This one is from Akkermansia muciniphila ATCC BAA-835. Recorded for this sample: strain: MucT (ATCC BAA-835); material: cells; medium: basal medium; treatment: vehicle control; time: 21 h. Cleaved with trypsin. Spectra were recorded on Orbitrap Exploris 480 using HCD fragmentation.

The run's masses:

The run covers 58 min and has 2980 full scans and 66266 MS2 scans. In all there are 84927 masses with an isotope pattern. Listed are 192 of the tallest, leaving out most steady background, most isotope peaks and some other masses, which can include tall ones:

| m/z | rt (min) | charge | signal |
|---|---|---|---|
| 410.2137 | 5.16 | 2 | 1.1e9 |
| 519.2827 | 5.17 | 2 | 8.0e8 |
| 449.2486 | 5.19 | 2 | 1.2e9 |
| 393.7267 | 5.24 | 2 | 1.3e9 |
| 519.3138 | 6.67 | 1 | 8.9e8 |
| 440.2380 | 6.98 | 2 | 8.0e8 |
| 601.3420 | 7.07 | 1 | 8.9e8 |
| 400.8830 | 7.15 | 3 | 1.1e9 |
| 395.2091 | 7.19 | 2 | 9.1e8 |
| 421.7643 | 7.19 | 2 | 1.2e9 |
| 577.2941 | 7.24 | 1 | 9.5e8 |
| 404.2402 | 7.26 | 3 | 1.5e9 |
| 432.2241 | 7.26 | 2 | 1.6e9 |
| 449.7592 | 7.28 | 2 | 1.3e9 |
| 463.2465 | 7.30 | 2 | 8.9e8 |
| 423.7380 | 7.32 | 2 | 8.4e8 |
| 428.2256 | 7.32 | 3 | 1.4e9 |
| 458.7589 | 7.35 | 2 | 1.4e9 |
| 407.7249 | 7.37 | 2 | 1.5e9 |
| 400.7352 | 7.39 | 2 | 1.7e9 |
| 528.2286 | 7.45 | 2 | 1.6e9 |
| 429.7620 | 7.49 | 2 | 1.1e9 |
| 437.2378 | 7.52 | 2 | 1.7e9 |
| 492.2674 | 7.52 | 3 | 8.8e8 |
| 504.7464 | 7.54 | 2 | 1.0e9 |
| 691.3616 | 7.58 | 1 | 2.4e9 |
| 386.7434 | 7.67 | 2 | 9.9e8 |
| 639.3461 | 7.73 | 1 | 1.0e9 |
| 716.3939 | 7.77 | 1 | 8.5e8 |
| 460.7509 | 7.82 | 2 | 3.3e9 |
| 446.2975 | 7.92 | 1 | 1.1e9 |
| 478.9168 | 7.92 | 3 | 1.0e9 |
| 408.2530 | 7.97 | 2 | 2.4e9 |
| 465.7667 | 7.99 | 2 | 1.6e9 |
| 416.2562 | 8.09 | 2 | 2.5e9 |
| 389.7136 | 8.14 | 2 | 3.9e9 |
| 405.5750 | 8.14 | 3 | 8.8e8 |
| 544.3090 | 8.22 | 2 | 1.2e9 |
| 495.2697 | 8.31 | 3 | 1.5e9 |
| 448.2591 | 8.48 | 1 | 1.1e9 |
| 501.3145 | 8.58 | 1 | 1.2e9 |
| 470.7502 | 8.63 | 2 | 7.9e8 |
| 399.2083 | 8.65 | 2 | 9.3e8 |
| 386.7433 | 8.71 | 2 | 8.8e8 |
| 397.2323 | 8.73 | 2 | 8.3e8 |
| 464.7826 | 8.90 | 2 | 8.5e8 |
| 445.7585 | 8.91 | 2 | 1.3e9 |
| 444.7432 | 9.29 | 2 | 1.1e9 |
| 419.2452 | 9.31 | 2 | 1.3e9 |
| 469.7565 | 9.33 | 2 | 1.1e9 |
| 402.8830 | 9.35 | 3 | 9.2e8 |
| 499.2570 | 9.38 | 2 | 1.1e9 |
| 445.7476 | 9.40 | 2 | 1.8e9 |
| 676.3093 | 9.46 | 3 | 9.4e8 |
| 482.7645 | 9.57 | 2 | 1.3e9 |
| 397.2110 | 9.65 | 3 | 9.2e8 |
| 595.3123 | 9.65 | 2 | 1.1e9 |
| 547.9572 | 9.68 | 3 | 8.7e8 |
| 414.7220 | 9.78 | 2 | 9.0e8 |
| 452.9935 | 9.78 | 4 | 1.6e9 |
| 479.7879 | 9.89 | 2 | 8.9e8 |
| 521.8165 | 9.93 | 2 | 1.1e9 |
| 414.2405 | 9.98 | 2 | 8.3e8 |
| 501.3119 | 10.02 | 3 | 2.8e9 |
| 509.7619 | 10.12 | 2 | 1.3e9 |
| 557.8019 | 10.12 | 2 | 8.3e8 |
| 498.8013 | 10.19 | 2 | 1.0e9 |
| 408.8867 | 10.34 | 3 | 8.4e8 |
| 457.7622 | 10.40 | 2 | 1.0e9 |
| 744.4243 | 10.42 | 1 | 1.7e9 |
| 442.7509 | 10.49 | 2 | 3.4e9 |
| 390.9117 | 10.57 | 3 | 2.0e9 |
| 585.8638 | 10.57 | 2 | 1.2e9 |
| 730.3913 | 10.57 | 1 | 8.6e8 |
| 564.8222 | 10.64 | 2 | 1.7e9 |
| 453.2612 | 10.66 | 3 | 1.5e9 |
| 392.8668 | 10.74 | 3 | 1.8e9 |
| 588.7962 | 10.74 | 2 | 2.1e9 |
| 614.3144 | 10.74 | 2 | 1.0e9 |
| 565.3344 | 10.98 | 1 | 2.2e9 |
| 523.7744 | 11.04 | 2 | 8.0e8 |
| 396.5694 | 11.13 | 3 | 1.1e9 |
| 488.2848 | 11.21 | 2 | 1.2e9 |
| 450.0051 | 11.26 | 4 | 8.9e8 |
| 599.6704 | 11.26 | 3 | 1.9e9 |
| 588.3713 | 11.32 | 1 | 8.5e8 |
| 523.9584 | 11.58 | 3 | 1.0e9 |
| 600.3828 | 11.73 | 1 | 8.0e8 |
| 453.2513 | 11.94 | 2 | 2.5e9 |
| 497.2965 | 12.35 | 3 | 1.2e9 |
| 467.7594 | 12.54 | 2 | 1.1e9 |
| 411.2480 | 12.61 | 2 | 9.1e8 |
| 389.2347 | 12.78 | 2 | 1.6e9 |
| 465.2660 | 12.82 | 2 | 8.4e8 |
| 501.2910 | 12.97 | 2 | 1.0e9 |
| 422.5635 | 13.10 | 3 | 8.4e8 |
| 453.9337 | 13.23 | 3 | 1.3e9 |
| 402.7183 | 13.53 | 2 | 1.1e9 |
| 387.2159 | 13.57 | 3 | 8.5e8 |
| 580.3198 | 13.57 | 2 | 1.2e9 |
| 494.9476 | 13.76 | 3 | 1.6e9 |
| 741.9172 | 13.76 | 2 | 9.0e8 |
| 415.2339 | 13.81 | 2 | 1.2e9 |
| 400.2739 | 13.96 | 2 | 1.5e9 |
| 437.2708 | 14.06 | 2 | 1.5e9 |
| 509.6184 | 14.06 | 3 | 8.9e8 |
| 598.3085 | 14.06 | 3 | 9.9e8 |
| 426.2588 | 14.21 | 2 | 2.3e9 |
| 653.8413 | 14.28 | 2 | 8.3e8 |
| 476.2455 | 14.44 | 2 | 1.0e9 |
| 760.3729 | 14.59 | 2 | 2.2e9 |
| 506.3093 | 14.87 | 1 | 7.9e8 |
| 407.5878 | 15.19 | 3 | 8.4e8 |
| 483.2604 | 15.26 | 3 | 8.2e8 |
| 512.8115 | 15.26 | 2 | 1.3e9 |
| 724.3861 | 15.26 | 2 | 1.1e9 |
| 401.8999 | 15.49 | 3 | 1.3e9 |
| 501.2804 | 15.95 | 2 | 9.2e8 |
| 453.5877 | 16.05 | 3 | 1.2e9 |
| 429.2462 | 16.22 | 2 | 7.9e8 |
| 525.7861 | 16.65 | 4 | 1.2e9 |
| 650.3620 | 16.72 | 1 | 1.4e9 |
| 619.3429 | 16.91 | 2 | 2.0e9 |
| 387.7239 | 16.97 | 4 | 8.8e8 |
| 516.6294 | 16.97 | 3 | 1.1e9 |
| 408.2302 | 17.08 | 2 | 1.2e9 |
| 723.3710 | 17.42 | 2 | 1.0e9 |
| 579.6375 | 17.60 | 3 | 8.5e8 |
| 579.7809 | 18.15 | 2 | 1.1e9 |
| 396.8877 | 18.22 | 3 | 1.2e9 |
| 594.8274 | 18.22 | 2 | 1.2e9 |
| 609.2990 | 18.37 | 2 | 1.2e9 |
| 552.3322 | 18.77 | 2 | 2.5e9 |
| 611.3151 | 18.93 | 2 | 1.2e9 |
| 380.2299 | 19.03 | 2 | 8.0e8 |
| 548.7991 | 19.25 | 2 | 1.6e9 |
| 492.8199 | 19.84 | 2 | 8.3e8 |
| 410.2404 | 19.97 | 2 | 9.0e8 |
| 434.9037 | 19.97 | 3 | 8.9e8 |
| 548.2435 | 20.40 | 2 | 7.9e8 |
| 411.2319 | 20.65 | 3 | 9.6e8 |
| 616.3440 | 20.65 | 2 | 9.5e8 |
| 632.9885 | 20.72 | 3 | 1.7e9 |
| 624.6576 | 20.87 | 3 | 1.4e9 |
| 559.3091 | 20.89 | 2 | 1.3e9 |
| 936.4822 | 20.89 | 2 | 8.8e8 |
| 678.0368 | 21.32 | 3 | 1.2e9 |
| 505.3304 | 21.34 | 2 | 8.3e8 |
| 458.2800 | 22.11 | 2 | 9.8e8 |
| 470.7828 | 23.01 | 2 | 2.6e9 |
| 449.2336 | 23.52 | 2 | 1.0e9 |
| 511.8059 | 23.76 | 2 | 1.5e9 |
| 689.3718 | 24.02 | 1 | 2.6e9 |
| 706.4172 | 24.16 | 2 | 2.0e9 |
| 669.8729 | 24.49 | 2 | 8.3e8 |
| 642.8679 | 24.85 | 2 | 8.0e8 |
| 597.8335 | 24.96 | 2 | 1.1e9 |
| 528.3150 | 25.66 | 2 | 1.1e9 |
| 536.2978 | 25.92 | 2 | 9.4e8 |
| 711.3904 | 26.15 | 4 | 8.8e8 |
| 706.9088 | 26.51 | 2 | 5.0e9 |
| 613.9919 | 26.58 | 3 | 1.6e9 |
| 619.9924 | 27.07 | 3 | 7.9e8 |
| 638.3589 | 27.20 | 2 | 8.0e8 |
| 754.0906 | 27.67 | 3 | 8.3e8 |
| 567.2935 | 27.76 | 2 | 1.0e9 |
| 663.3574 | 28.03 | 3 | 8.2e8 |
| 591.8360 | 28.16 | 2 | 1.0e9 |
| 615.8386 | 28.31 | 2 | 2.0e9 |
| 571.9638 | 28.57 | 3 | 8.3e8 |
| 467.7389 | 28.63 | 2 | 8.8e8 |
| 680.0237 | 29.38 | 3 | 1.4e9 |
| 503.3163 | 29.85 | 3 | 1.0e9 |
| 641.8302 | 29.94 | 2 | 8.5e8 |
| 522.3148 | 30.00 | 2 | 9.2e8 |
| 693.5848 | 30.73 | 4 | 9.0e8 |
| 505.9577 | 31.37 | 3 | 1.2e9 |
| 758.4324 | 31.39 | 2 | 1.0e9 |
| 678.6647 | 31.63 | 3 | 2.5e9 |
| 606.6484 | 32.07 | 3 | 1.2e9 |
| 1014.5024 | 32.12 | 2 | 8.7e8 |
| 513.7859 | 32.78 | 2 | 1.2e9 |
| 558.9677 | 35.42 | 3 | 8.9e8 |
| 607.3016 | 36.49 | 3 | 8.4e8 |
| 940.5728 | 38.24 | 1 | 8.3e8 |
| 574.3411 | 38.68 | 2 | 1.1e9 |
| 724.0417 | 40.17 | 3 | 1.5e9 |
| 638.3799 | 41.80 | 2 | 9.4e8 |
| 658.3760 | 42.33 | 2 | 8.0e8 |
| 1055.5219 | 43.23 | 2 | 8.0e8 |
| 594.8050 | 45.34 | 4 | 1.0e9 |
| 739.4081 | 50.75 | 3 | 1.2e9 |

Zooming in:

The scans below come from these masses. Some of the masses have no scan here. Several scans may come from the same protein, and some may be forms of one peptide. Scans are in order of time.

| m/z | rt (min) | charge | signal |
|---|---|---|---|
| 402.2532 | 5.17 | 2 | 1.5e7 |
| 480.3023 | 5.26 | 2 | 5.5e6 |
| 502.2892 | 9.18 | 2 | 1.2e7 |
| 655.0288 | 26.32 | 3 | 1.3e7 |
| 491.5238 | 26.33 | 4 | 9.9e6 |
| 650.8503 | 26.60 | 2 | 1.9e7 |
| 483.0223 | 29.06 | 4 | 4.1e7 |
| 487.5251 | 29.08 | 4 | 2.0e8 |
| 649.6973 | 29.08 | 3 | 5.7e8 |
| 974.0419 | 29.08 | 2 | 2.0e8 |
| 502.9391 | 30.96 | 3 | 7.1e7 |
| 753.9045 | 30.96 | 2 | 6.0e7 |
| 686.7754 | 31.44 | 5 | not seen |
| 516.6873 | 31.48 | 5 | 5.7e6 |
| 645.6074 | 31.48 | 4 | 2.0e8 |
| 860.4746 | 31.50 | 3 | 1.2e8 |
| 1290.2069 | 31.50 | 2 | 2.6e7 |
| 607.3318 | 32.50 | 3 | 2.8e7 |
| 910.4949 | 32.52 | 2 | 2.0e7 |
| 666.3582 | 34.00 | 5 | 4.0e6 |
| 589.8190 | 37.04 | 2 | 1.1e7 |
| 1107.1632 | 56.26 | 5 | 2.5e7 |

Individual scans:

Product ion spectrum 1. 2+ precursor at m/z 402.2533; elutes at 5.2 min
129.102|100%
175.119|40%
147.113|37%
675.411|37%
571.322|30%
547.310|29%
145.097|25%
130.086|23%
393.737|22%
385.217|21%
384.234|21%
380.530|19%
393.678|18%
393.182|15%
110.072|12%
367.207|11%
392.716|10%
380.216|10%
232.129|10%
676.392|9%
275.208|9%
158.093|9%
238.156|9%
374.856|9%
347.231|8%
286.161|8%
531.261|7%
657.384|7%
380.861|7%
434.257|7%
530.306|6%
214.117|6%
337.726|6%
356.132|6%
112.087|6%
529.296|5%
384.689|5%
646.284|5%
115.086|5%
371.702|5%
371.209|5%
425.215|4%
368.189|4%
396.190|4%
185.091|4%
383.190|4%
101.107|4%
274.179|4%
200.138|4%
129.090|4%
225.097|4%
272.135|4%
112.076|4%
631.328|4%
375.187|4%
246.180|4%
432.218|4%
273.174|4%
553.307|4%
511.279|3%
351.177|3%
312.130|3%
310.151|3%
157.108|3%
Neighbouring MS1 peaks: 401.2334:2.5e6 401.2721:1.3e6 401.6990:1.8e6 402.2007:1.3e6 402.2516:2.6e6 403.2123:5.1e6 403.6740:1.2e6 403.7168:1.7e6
Match: KKAETVK
P(correct): 99%
Protein: Small ribosomal subunit protein uS14 (rpsN, B2UP25)
Identified fragments: y1-H2O (129.102); y1 (147.113); y6 (675.411); y5 (547.310); y1-NH3 (130.086); precursor-NH3 2+ (393.737); y3 (347.231); b6 (657.384); y5-H2O (529.296); a1 (101.107); y2 (246.180)

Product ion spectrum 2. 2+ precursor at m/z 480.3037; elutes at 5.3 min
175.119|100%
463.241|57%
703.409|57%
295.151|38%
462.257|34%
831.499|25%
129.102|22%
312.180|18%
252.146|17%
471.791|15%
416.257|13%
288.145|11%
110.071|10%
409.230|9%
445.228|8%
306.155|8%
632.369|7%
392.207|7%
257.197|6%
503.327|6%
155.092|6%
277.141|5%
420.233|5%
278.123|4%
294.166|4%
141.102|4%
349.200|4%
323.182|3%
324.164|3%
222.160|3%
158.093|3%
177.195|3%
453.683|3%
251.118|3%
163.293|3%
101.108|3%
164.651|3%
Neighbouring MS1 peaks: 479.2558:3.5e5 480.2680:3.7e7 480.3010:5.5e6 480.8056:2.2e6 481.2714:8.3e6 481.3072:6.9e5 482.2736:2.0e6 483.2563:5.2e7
Compared with scan 1, this peptide measures about 156.10 Da heavier. Moved by the same mass: scan 1's y3 to 503.327 (y4 here), y5 to 703.409 (y6 here), y6 to 831.499 (y7 here).
Match: KKAETVKR
P(correct): 99%
Protein: Small ribosomal subunit protein uS14 (rpsN, B2UP25)
Identified fragments: y1 (175.119); y6 (703.409); y7 (831.499); precursor-NH3 2+ (471.791); y7 2+ (416.257); y5 (632.369); b2 (257.197); y4 (503.327); y1-NH3 (158.093); a1 (101.108)

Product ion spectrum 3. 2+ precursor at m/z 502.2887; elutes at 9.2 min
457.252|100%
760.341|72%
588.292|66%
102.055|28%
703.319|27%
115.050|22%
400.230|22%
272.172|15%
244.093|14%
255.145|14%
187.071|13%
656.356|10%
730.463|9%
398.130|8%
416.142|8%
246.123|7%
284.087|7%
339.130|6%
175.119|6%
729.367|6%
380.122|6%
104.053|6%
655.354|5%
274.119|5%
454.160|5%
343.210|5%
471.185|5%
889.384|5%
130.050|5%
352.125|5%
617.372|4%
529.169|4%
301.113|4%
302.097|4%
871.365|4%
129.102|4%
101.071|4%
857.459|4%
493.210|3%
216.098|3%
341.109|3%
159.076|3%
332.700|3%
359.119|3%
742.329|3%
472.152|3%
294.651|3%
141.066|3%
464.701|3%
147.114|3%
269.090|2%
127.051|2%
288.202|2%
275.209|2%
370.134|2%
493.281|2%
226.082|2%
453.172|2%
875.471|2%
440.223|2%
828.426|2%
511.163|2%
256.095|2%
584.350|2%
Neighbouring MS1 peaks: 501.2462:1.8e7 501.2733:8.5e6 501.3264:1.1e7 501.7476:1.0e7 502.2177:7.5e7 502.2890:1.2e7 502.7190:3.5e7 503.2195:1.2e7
Match: SWIARDKK
P(correct): 35%
Next best: another sequence or form (prob. 65%)
Protein: Small ribosomal subunit protein uS14 (rpsN, B2UP25), if the peptide is right
Identified fragments: y6 (730.463); a2 (246.123); b6 (729.367); b2 (274.119); y5 (617.372); y1-H2O (129.102); b7 (857.459); y1 (147.114); y2 (275.209); precursor-H2O 2+ (493.281); b4-H2O (440.223)
Further peaks fit a co-eluting peptide: GGEGDMGGAPR [z=2] - b2 (115.050); y1 (175.119); b3 (244.093); y2 (272.172); b4 (301.113); y3 (343.210); y4 (400.230); b5 (416.142); y5 (457.252); y6 (588.292); y7 (703.319); y8 (760.341); y9 (889.384)

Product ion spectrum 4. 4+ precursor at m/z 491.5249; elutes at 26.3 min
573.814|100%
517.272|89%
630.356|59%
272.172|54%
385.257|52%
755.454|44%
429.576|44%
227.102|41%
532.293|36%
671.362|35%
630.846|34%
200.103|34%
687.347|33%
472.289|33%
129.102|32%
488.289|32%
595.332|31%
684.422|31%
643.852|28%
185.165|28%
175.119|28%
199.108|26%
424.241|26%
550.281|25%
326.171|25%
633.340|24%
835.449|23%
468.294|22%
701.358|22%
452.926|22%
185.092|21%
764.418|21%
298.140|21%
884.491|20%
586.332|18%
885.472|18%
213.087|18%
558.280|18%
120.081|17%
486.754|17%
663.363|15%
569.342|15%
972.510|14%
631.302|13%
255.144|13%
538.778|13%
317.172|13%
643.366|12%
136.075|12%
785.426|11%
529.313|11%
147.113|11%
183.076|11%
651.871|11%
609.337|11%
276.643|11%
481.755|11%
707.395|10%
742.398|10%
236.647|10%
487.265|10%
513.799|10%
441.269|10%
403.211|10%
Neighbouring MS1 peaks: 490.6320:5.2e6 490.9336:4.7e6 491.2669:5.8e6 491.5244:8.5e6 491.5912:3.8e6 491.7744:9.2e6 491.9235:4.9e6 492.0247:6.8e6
Match: AQLKAEKDYIGLTM(ox)LPR
P(correct): 99%
Protein: Small ribosomal subunit protein uS14 (rpsN, B2UP25)
Identified fragments: y2 (272.172); y3 (385.257); y4 (532.293); b2 (200.103); y1 (175.119); y5 (633.340); y4-CH4SO (468.294); b8 (884.491); y5-CH4SO (569.342); y2-NH3 (255.144); y5 2+ (317.172); imm(Y) (136.075); y7-H2O (785.426); b2-NH3 (183.076); b11 2+ (609.337); b13-H2O 2+ (707.395); precursor-NH3 4+ (487.265)
Further peaks fit a co-eluting peptide: RQWSLVDNPSLR [z=3] - y4 (472.289); b4 (558.280); y5 (586.332); b5 (671.362); y6 (701.358)

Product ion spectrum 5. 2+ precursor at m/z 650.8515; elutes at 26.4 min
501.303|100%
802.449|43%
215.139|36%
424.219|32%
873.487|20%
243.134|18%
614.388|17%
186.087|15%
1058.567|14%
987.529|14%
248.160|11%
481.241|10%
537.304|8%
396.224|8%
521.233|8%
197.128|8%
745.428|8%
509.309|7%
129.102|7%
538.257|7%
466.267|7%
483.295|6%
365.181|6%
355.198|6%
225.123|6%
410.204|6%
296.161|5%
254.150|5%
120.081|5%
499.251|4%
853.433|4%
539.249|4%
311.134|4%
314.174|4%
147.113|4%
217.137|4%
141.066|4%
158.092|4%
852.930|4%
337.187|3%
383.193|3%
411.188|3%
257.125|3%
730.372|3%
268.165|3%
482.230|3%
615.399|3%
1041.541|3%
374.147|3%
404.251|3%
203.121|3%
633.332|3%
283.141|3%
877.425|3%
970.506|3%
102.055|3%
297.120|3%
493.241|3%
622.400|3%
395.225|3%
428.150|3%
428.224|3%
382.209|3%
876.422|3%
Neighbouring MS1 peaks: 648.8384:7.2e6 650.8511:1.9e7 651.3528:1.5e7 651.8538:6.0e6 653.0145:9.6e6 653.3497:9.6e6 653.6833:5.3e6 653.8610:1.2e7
Match: ELANAGMIPGVTK
P(correct): 99%
Protein: Small ribosomal subunit protein uS14 (rpsN, B2UP25)
Identified fragments: y5 (501.303); y8 (802.449); a2 (215.139); y9 (873.487); b2 (243.134); y6 (614.388); internal AN (186.087); y11 (1058.567); y10 (987.529); y2 (248.160); b5-H2O (481.241); y7 (745.428); y1-H2O (129.102); b6-H2O (538.257); y5-H2O (483.295); internal PGVT (355.198); b2-H2O (225.123); b4-H2O (410.204); b3-H2O (296.161); internal PGV (254.150); b5 (499.251); b6-NH3 (539.249); b3 (314.174); y1 (147.113); internal AN-CO (158.092); b4-NH3 (411.188); internal ANA (257.125); internal IPG (268.165); b5-NH3 (482.230); y11-NH3 (1041.541); internal NAGM (374.147); y4 (404.251); y10-NH3 (970.506); a1 (102.055)

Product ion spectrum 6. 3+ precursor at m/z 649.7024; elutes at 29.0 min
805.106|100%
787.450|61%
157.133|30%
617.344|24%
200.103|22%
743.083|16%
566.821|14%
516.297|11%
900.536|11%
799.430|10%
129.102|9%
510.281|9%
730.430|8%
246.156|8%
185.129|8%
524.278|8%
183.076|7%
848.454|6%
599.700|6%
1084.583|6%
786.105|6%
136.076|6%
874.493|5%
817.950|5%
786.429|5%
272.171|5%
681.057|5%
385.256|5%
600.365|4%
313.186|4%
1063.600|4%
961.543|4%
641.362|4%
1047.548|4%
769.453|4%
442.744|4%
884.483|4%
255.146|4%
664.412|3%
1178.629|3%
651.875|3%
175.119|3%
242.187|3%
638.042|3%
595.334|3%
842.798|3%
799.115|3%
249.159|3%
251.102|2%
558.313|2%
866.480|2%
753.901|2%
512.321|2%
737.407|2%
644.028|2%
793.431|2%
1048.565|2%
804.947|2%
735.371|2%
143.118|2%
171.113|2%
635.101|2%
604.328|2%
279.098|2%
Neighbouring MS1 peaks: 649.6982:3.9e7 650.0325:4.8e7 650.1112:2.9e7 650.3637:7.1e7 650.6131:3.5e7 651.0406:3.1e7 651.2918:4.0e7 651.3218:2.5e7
Against scan 4, this peptide measures about 15.99 Da lighter. Shared peaks include that scan's b2, b8, y1, y2 and y3. Moved by the same mass: that scan's y4 to 516.297, y5 to 617.344.
Match: AQLKAEKDYIGLTMLPR
P(correct): 90%
Protein: Small ribosomal subunit protein uS14 (rpsN, B2UP25)
Identified fragments: y7 (787.450); y5 (617.344); b2 (200.103); y4 (516.297); y8 (900.536); y6 (730.430); b9 2+ (524.278); b2-NH3 (183.076); imm(Y) (136.076); y15 2+ (874.493); y14 2+ (817.950); y2 (272.171); y3 (385.256); b3 (313.186); y9 (1063.600); b6 (641.362); b9 (1047.548); b7 (769.453); b8 2+ (442.744); b8 (884.483); y2-NH3 (255.146); y10 (1178.629); y1 (175.119); internal LK (242.187); internal DY-CO (251.102); b8-H2O (866.480); y13 2+ (753.901); b5 (512.321); internal IG-CO (143.118); internal IG (171.113); internal DY (279.098)

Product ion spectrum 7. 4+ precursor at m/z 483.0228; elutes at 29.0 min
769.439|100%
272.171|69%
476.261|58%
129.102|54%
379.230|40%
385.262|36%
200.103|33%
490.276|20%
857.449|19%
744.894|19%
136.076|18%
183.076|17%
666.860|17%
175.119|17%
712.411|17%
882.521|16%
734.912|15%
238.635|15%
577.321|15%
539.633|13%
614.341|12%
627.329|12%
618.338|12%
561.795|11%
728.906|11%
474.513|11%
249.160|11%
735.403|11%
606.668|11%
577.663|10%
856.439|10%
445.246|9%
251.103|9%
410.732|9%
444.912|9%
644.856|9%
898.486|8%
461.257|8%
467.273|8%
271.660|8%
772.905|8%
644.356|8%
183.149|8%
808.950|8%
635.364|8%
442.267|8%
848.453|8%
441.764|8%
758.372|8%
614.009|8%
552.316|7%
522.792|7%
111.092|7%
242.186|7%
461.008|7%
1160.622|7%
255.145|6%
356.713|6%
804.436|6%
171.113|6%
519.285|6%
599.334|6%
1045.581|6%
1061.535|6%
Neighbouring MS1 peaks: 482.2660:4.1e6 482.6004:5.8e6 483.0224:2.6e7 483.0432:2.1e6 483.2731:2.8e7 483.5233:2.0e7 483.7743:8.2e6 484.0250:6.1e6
Compared with scan 6, the neutral mass is about 18.02 Da lighter. Recurring here: that scan's b2, y1, y2 and y3. Shifted by that mass: that scan's y5 to 599.334, y6 to 712.411, y7 to 769.439, y8 to 882.521, y9 to 1045.581.
Match: AQLKAEKDYIGLT(-h2o)MLPR
P(correct): 85%
Next best: another sequence or form (prob. 15%)
Protein: Small ribosomal subunit protein uS14 (rpsN, B2UP25)
Identified fragments: y7 (769.439); y2 (272.171); y3 (385.262); b2 (200.103); y13 2+ (744.894); imm(Y) (136.076); b2-NH3 (183.076); y1 (175.119); y6 (712.411); y8 (882.521); y15 3+ (577.321); y14 3+ (539.633); y11 2+ (644.856); b14 2+ (772.905); y14 2+ (808.950); internal LKAE (442.267); y8 2+ (441.764); internal LK (242.186); b10 (1160.622); y2-NH3 (255.145); y6 2+ (356.713); internal IG (171.113); y5 (599.334); y9 (1045.581)

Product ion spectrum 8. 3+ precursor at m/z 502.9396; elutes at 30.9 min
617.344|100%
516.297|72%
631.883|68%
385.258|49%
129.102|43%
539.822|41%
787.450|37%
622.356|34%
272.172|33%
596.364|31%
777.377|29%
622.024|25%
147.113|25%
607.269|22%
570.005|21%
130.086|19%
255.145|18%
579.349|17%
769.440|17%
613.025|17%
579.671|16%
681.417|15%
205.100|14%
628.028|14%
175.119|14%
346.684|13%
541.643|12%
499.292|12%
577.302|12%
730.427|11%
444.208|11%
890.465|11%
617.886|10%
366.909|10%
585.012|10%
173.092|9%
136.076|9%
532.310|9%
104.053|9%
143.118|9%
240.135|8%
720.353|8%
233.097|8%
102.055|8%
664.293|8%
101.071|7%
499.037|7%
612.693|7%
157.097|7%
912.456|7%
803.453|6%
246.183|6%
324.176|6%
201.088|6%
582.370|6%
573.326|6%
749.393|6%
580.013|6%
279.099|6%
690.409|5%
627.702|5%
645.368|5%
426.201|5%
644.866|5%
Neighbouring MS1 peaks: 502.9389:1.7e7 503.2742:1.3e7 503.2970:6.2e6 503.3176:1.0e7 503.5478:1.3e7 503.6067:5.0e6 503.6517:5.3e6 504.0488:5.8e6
Compared with scan 6, the neutral mass is about 440.29 Da lighter. Shared peaks include scan 6's y1, y2, y3, y4, y5, y6 and y7. Shifted by that mass: that scan's b9 to 607.269 (b5 here).
Match: AEKDYIGLTMLPR
P(correct): 99%
Protein: Small ribosomal subunit protein uS14 (rpsN, B2UP25)
Identified fragments: y5 (617.344); y4 (516.297); y3 (385.258); y7 (787.450); y2 (272.172); b7 (777.377); b5 (607.269); y2-NH3 (255.145); y7-H2O (769.440); internal TM-CO (205.100); y1 (175.119); y6 (730.427); b4 (444.208); b8 (890.465); a2 (173.092); imm(Y) (136.076); y9 2+ (532.310); imm(M) (104.053); b6 (720.353); internal TM (233.097); imm(E) (102.055); b2 (201.088); internal DY (279.099); y11-H2O 2+ 13C (645.368); b4-H2O (426.201); y11-H2O 2+ (644.866)

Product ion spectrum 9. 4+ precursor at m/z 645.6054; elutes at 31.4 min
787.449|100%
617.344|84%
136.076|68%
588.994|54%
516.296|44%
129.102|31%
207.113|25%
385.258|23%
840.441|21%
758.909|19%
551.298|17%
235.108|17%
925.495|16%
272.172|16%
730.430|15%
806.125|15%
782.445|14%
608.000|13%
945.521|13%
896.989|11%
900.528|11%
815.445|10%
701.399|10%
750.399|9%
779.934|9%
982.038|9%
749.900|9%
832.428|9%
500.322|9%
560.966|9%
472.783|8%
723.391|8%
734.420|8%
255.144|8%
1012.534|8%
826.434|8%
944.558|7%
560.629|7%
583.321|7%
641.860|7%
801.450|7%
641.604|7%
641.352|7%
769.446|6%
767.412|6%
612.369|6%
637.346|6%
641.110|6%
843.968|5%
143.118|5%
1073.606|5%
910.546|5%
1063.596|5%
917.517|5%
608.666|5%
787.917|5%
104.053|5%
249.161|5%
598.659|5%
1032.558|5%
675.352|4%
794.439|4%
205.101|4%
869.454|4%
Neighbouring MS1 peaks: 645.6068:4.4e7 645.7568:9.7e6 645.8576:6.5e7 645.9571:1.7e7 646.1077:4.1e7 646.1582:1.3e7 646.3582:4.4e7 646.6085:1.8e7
Against scan 6, this peptide measures about 632.31 Da heavier. Shared peaks include scan 6's y2, y3, y4, y5, y6, y7, y8 and y9. Shifted by that mass, divided by the ion's charge: scan 6's b2 to 832.428 (b7 here), b8 2+ to 758.909 (b13 2+ here), b9 2+ to 840.441 (b14 2+ here).
Match: YAELRAQLKAEKDYIGLTMLPR
P(correct): 99%
Protein: Small ribosomal subunit protein uS14 (rpsN, B2UP25)
Identified fragments: y7 (787.449); y5 (617.344); imm(Y) (136.076); y4 (516.296); a2 (207.113); y3 (385.258); b14 2+ (840.441); b13 2+ (758.909); b2 (235.108); b16 2+ (925.495); y2 (272.172); y6 (730.430); y21 3+ (806.125); y20 3+ (782.445); b8 (945.521); b15 2+ (896.989); y8 (900.528); b12 2+ (701.399); b13-NH3 2+ (750.399); b17 2+ (982.038); b13-H2O 2+ (749.900); b7 (832.428); b14 3+ 13C (560.966); y2-NH3 (255.144); b14 3+ (560.629); y15 3+ (583.321); precursor-NH3 4+ 13C2 (641.860); precursor-NH3 4+ 13C (641.604); precursor-NH3 4+ (641.352); y7-H2O (769.446); b11 2+ (637.346); precursor-H2O 4+ (641.110); b9 (1073.606); y9 (1063.596); a8 (917.517); imm(M) (104.053); b18 2+ (1032.558)

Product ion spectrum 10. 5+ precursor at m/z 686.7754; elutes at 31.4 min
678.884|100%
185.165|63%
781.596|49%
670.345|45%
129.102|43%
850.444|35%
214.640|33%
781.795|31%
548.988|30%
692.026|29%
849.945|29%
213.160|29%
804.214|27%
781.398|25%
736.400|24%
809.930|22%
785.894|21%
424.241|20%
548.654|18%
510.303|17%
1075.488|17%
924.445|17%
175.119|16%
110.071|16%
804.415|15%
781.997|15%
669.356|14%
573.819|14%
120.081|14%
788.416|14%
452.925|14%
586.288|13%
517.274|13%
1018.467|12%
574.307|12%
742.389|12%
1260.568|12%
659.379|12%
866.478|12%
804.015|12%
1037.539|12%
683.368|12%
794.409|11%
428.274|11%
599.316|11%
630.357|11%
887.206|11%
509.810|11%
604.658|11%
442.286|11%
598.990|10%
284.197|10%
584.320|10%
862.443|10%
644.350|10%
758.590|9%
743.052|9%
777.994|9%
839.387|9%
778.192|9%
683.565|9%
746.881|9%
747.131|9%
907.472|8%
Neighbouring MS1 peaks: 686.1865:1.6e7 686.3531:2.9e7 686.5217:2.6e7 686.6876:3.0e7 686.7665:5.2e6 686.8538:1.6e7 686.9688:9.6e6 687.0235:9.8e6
Match: no reliable match

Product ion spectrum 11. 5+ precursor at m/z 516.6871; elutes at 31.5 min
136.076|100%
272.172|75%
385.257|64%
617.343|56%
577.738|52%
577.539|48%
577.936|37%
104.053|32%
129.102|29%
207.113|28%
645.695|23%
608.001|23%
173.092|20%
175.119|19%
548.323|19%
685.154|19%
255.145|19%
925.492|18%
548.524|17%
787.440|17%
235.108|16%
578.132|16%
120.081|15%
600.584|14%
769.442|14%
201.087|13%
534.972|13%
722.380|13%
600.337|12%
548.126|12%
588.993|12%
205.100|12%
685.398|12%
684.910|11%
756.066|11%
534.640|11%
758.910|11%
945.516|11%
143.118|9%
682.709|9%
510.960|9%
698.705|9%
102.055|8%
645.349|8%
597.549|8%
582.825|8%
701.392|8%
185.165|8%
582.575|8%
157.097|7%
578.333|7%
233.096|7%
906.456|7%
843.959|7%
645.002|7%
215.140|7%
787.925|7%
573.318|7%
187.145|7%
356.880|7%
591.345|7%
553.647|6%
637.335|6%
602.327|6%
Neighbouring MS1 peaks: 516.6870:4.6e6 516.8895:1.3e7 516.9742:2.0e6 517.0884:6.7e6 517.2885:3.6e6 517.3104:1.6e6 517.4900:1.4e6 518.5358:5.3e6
The same neutral mass as scan 9, at another charge and at about the same time. Recurring here: scan 9's b2, b8, b12 2+, b13 2+, b16 2+, y2, y3 and y5.
Match: YAELRAQLKAEKDYIGLTMLPR
P(correct): 90%
Protein: Small ribosomal subunit protein uS14 (rpsN, B2UP25)
Identified fragments: imm(Y) (136.076); y2 (272.172); y3 (385.257); y5 (617.343); imm(M) (104.053); a2 (207.113); internal AE-CO (173.092); y1 (175.119); y2-NH3 (255.145); b16 2+ (925.492); b2 (235.108); y7-H2O (769.442); internal AE (201.087); internal TM-CO (205.100); b13 2+ (758.910); b8 (945.516); imm(E) (102.055); y11-NH3 2+ (645.349); b12 2+ (701.392); internal TM (233.096); internal LT (215.140); internal LT-CO (187.145)

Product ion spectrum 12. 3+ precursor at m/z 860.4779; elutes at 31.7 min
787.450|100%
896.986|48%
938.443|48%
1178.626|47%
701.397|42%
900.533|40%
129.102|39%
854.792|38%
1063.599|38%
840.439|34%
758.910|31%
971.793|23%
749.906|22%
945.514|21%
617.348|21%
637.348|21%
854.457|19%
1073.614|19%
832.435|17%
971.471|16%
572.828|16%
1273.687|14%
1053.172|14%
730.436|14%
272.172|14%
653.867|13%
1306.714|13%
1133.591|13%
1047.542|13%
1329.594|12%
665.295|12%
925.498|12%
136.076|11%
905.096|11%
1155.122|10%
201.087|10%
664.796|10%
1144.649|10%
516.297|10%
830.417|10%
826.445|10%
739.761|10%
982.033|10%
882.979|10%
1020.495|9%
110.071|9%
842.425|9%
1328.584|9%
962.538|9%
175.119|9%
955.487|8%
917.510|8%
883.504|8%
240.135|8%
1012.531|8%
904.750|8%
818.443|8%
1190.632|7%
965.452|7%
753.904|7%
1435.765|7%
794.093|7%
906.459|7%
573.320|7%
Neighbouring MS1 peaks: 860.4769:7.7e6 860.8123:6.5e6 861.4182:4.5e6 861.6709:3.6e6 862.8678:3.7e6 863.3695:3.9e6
Same neutral mass as scan 11, at another charge and at about the same time. Shared peaks include that scan's b8, b12 2+, b13 2+, b16 2+, y1, y2 and y5.
Match: YAELRAQLKAEKDYIGLTMLPR
P(correct): 99%
Protein: Small ribosomal subunit protein uS14 (rpsN, B2UP25)
Identified fragments: y7 (787.450); b15 2+ (896.986); y10 (1178.626); b12 2+ (701.397); y8 (900.533); precursor-NH3 3+ (854.792); y9 (1063.599); b14 2+ (840.439); b13 2+ (758.910); b13-H2O 2+ (749.906); b8 (945.514); y5 (617.348); b11 2+ (637.348); b9 (1073.614); b7 (832.435); b10 2+ (572.828); b11 (1273.687); y6 (730.436); y2 (272.172); y11 2+ (653.867); y11 (1306.714); b16 2+ (925.498); imm(Y) (136.076); internal AE (201.087); b10 (1144.649); y4 (516.297); b17 2+ (982.033); y1 (175.119); y8-NH3 (883.504); y13 2+ (753.904); y12 (1435.765)

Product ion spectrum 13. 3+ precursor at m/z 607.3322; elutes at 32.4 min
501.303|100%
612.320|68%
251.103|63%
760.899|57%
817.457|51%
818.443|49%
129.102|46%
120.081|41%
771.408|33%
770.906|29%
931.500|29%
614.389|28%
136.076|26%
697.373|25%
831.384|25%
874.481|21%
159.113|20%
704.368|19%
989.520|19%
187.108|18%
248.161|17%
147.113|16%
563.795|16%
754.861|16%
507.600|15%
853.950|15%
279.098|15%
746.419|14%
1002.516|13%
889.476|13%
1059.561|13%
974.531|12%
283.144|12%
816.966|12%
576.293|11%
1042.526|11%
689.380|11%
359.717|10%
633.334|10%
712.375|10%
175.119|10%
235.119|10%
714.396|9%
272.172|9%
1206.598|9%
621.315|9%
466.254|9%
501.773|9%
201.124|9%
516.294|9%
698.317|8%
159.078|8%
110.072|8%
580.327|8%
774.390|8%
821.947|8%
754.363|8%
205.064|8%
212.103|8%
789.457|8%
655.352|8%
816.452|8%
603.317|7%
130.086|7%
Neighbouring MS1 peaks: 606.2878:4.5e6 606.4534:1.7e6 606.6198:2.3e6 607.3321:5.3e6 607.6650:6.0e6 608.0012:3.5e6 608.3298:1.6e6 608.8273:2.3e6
Against scan 5, the neutral mass is about 519.29 Da heavier. Recurring here: scan 5's y1, y2, y5 and y6.
Match: ISFRELANAGM(ox)IPGVTK
P(correct): 99%
Protein: Small ribosomal subunit protein uS14 (rpsN, B2UP25)
Identified fragments: y5 (501.303); b7 (817.457); y8 (818.443); y1-H2O (129.102); imm(F) (120.081); b8 (931.500); y6 (614.389); y2 (248.161); y1 (147.113); y16 2+ (853.950); b6 (746.419); y9 (889.476); b10 (1059.561); b10-NH3 (1042.526); b5 (633.334); b11 (1206.598); b8 2+ (466.254); b9 2+ (501.773); b2 (201.124); y16-CH4SO 2+ (821.947); a7 (789.457); y1-NH3 (130.086)

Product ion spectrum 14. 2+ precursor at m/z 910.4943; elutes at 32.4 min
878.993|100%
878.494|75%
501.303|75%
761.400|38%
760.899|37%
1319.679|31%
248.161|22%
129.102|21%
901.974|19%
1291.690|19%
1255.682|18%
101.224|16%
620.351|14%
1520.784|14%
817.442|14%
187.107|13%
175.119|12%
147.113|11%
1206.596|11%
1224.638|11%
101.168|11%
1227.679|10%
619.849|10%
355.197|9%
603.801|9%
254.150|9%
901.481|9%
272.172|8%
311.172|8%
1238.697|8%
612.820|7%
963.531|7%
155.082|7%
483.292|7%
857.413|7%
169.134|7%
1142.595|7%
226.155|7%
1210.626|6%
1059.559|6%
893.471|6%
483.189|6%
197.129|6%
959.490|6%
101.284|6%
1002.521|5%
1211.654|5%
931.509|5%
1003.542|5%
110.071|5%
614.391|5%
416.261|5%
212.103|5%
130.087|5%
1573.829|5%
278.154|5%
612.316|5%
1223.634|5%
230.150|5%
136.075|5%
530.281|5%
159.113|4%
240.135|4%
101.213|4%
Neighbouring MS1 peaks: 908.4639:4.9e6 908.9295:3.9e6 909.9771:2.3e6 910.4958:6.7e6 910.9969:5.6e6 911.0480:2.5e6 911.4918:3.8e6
The same neutral mass as scan 13, at another charge and at about the same time. Recurring here: that scan's b8, b10, b11, y1, y2, y5 and y6.
Match: ISFRELANAGM(ox)IPGVTK
P(correct): 99%
Protein: Small ribosomal subunit protein uS14 (rpsN, B2UP25)
Identified fragments: precursor-CH4SO 2+ 13C (878.993); precursor-CH4SO 2+ (878.494); y5 (501.303); b12 (1319.679); y2 (248.161); y1-H2O (129.102); precursor-NH3 2+ (901.974); a12 (1291.690); b12-CH4SO (1255.682); y1 (147.113); b11 (1206.596); internal PGVT (355.197); b11 2+ (603.801); internal PGV (254.150); precursor-H2O 2+ (901.481); y5-H2O (483.292); b11-CH4SO (1142.595); b10 (1059.559); b8 (931.509); y6 (614.391); y1-NH3 (130.087); y2-H2O (230.150); b10 2+ (530.281)

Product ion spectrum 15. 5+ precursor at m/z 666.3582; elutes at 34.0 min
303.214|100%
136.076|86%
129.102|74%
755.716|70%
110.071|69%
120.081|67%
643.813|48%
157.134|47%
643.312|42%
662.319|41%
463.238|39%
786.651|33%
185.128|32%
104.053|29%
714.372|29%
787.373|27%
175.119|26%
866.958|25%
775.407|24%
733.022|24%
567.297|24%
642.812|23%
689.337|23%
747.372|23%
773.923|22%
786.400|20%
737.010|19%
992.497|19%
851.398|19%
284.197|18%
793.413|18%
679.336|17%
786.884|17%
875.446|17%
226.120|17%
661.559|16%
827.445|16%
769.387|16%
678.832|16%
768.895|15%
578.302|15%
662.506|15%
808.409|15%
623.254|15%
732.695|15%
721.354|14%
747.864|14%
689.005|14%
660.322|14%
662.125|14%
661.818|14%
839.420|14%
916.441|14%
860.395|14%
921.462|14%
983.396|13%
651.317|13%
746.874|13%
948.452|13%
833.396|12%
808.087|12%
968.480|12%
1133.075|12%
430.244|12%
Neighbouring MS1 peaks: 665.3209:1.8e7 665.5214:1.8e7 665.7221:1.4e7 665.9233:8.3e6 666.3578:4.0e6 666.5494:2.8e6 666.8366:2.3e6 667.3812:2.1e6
Match: unknown

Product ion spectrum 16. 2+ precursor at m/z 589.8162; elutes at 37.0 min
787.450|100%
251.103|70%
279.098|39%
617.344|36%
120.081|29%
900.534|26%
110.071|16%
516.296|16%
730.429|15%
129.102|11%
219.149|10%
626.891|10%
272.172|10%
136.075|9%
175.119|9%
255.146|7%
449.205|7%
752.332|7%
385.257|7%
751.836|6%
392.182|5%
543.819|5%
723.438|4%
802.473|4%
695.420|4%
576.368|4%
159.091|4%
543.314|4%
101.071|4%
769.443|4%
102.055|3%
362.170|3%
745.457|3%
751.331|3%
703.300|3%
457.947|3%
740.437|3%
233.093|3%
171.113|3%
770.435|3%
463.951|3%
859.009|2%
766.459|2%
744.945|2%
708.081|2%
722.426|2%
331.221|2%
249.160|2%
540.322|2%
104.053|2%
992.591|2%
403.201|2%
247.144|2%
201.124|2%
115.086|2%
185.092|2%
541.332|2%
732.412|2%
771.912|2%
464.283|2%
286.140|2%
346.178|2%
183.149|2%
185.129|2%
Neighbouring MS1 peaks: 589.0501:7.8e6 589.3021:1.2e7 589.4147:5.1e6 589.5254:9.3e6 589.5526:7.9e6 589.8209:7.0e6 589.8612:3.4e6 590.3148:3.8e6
Against scan 8, this peptide measures about 328.18 Da lighter. The peaks in common include that scan's y1, y2, y3, y4, y5, y6 and y7. Moved by the same mass: scan 8's b5 to 279.098 (b2 here), b6 to 392.182 (b3 here), b7 to 449.205 (b4 here).
Match: DYIGLTMLPR
P(correct): 99%
Protein: Small ribosomal subunit protein uS14 (rpsN, B2UP25)
Identified fragments: y7 (787.450); a2 (251.103); b2 (279.098); y5 (617.344); y8 (900.534); y4 (516.296); y6 (730.429); y2 (272.172); imm(Y) (136.075); y1 (175.119); y2-NH3 (255.146); b4 (449.205); y3 (385.257); b3 (392.182); y7-H2O (769.443); internal TM (233.093); internal IG (171.113); imm(M) (104.053); internal GLTM (403.201); internal LTM (346.178)

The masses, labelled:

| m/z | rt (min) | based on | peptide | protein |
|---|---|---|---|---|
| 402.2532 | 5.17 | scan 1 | KKAETVK | rpsN |
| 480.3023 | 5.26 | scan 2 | KKAETVKR | rpsN |
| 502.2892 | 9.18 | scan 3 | SWIARDKK (only a guess) | rpsN, if the peptide is right |
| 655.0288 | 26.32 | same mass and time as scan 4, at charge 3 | AQLKAEKDYIGLTM(ox)LPR | rpsN |
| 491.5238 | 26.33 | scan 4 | AQLKAEKDYIGLTM(ox)LPR | rpsN |
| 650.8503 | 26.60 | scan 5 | ELANAGMIPGVTK | rpsN |
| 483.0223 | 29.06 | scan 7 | AQLKAEKDYIGLT(-h2o)MLPR | rpsN |
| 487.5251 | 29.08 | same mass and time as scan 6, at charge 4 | AQLKAEKDYIGLTMLPR | rpsN |
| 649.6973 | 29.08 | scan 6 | AQLKAEKDYIGLTMLPR | rpsN |
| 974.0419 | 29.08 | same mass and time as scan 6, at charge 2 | AQLKAEKDYIGLTMLPR | rpsN |
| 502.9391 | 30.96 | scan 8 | AEKDYIGLTMLPR | rpsN |
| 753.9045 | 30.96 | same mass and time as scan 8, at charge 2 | AEKDYIGLTMLPR | rpsN |
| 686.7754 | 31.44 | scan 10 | unknown | - |
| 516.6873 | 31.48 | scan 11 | YAELRAQLKAEKDYIGLTMLPR | rpsN |
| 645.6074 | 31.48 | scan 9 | YAELRAQLKAEKDYIGLTMLPR | rpsN |
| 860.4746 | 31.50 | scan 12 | YAELRAQLKAEKDYIGLTMLPR | rpsN |
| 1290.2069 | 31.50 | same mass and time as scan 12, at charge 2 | YAELRAQLKAEKDYIGLTMLPR | rpsN |
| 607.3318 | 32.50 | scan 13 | ISFRELANAGM(ox)IPGVTK | rpsN |
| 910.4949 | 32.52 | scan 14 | ISFRELANAGM(ox)IPGVTK | rpsN |
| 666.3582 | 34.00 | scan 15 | unknown | - |
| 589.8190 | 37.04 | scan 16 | DYIGLTMLPR | rpsN |
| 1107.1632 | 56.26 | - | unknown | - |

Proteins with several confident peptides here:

- Scans 1, 2, 4, 5, 6, 7, 8, 9, 11, 12, 13, 14 and 16: 8 peptides of Small ribosomal subunit protein uS14 (rpsN, B2UP25). These scans cover residues 12-41 and 70-86 of its 89 residues. Scan 3 may belong here too.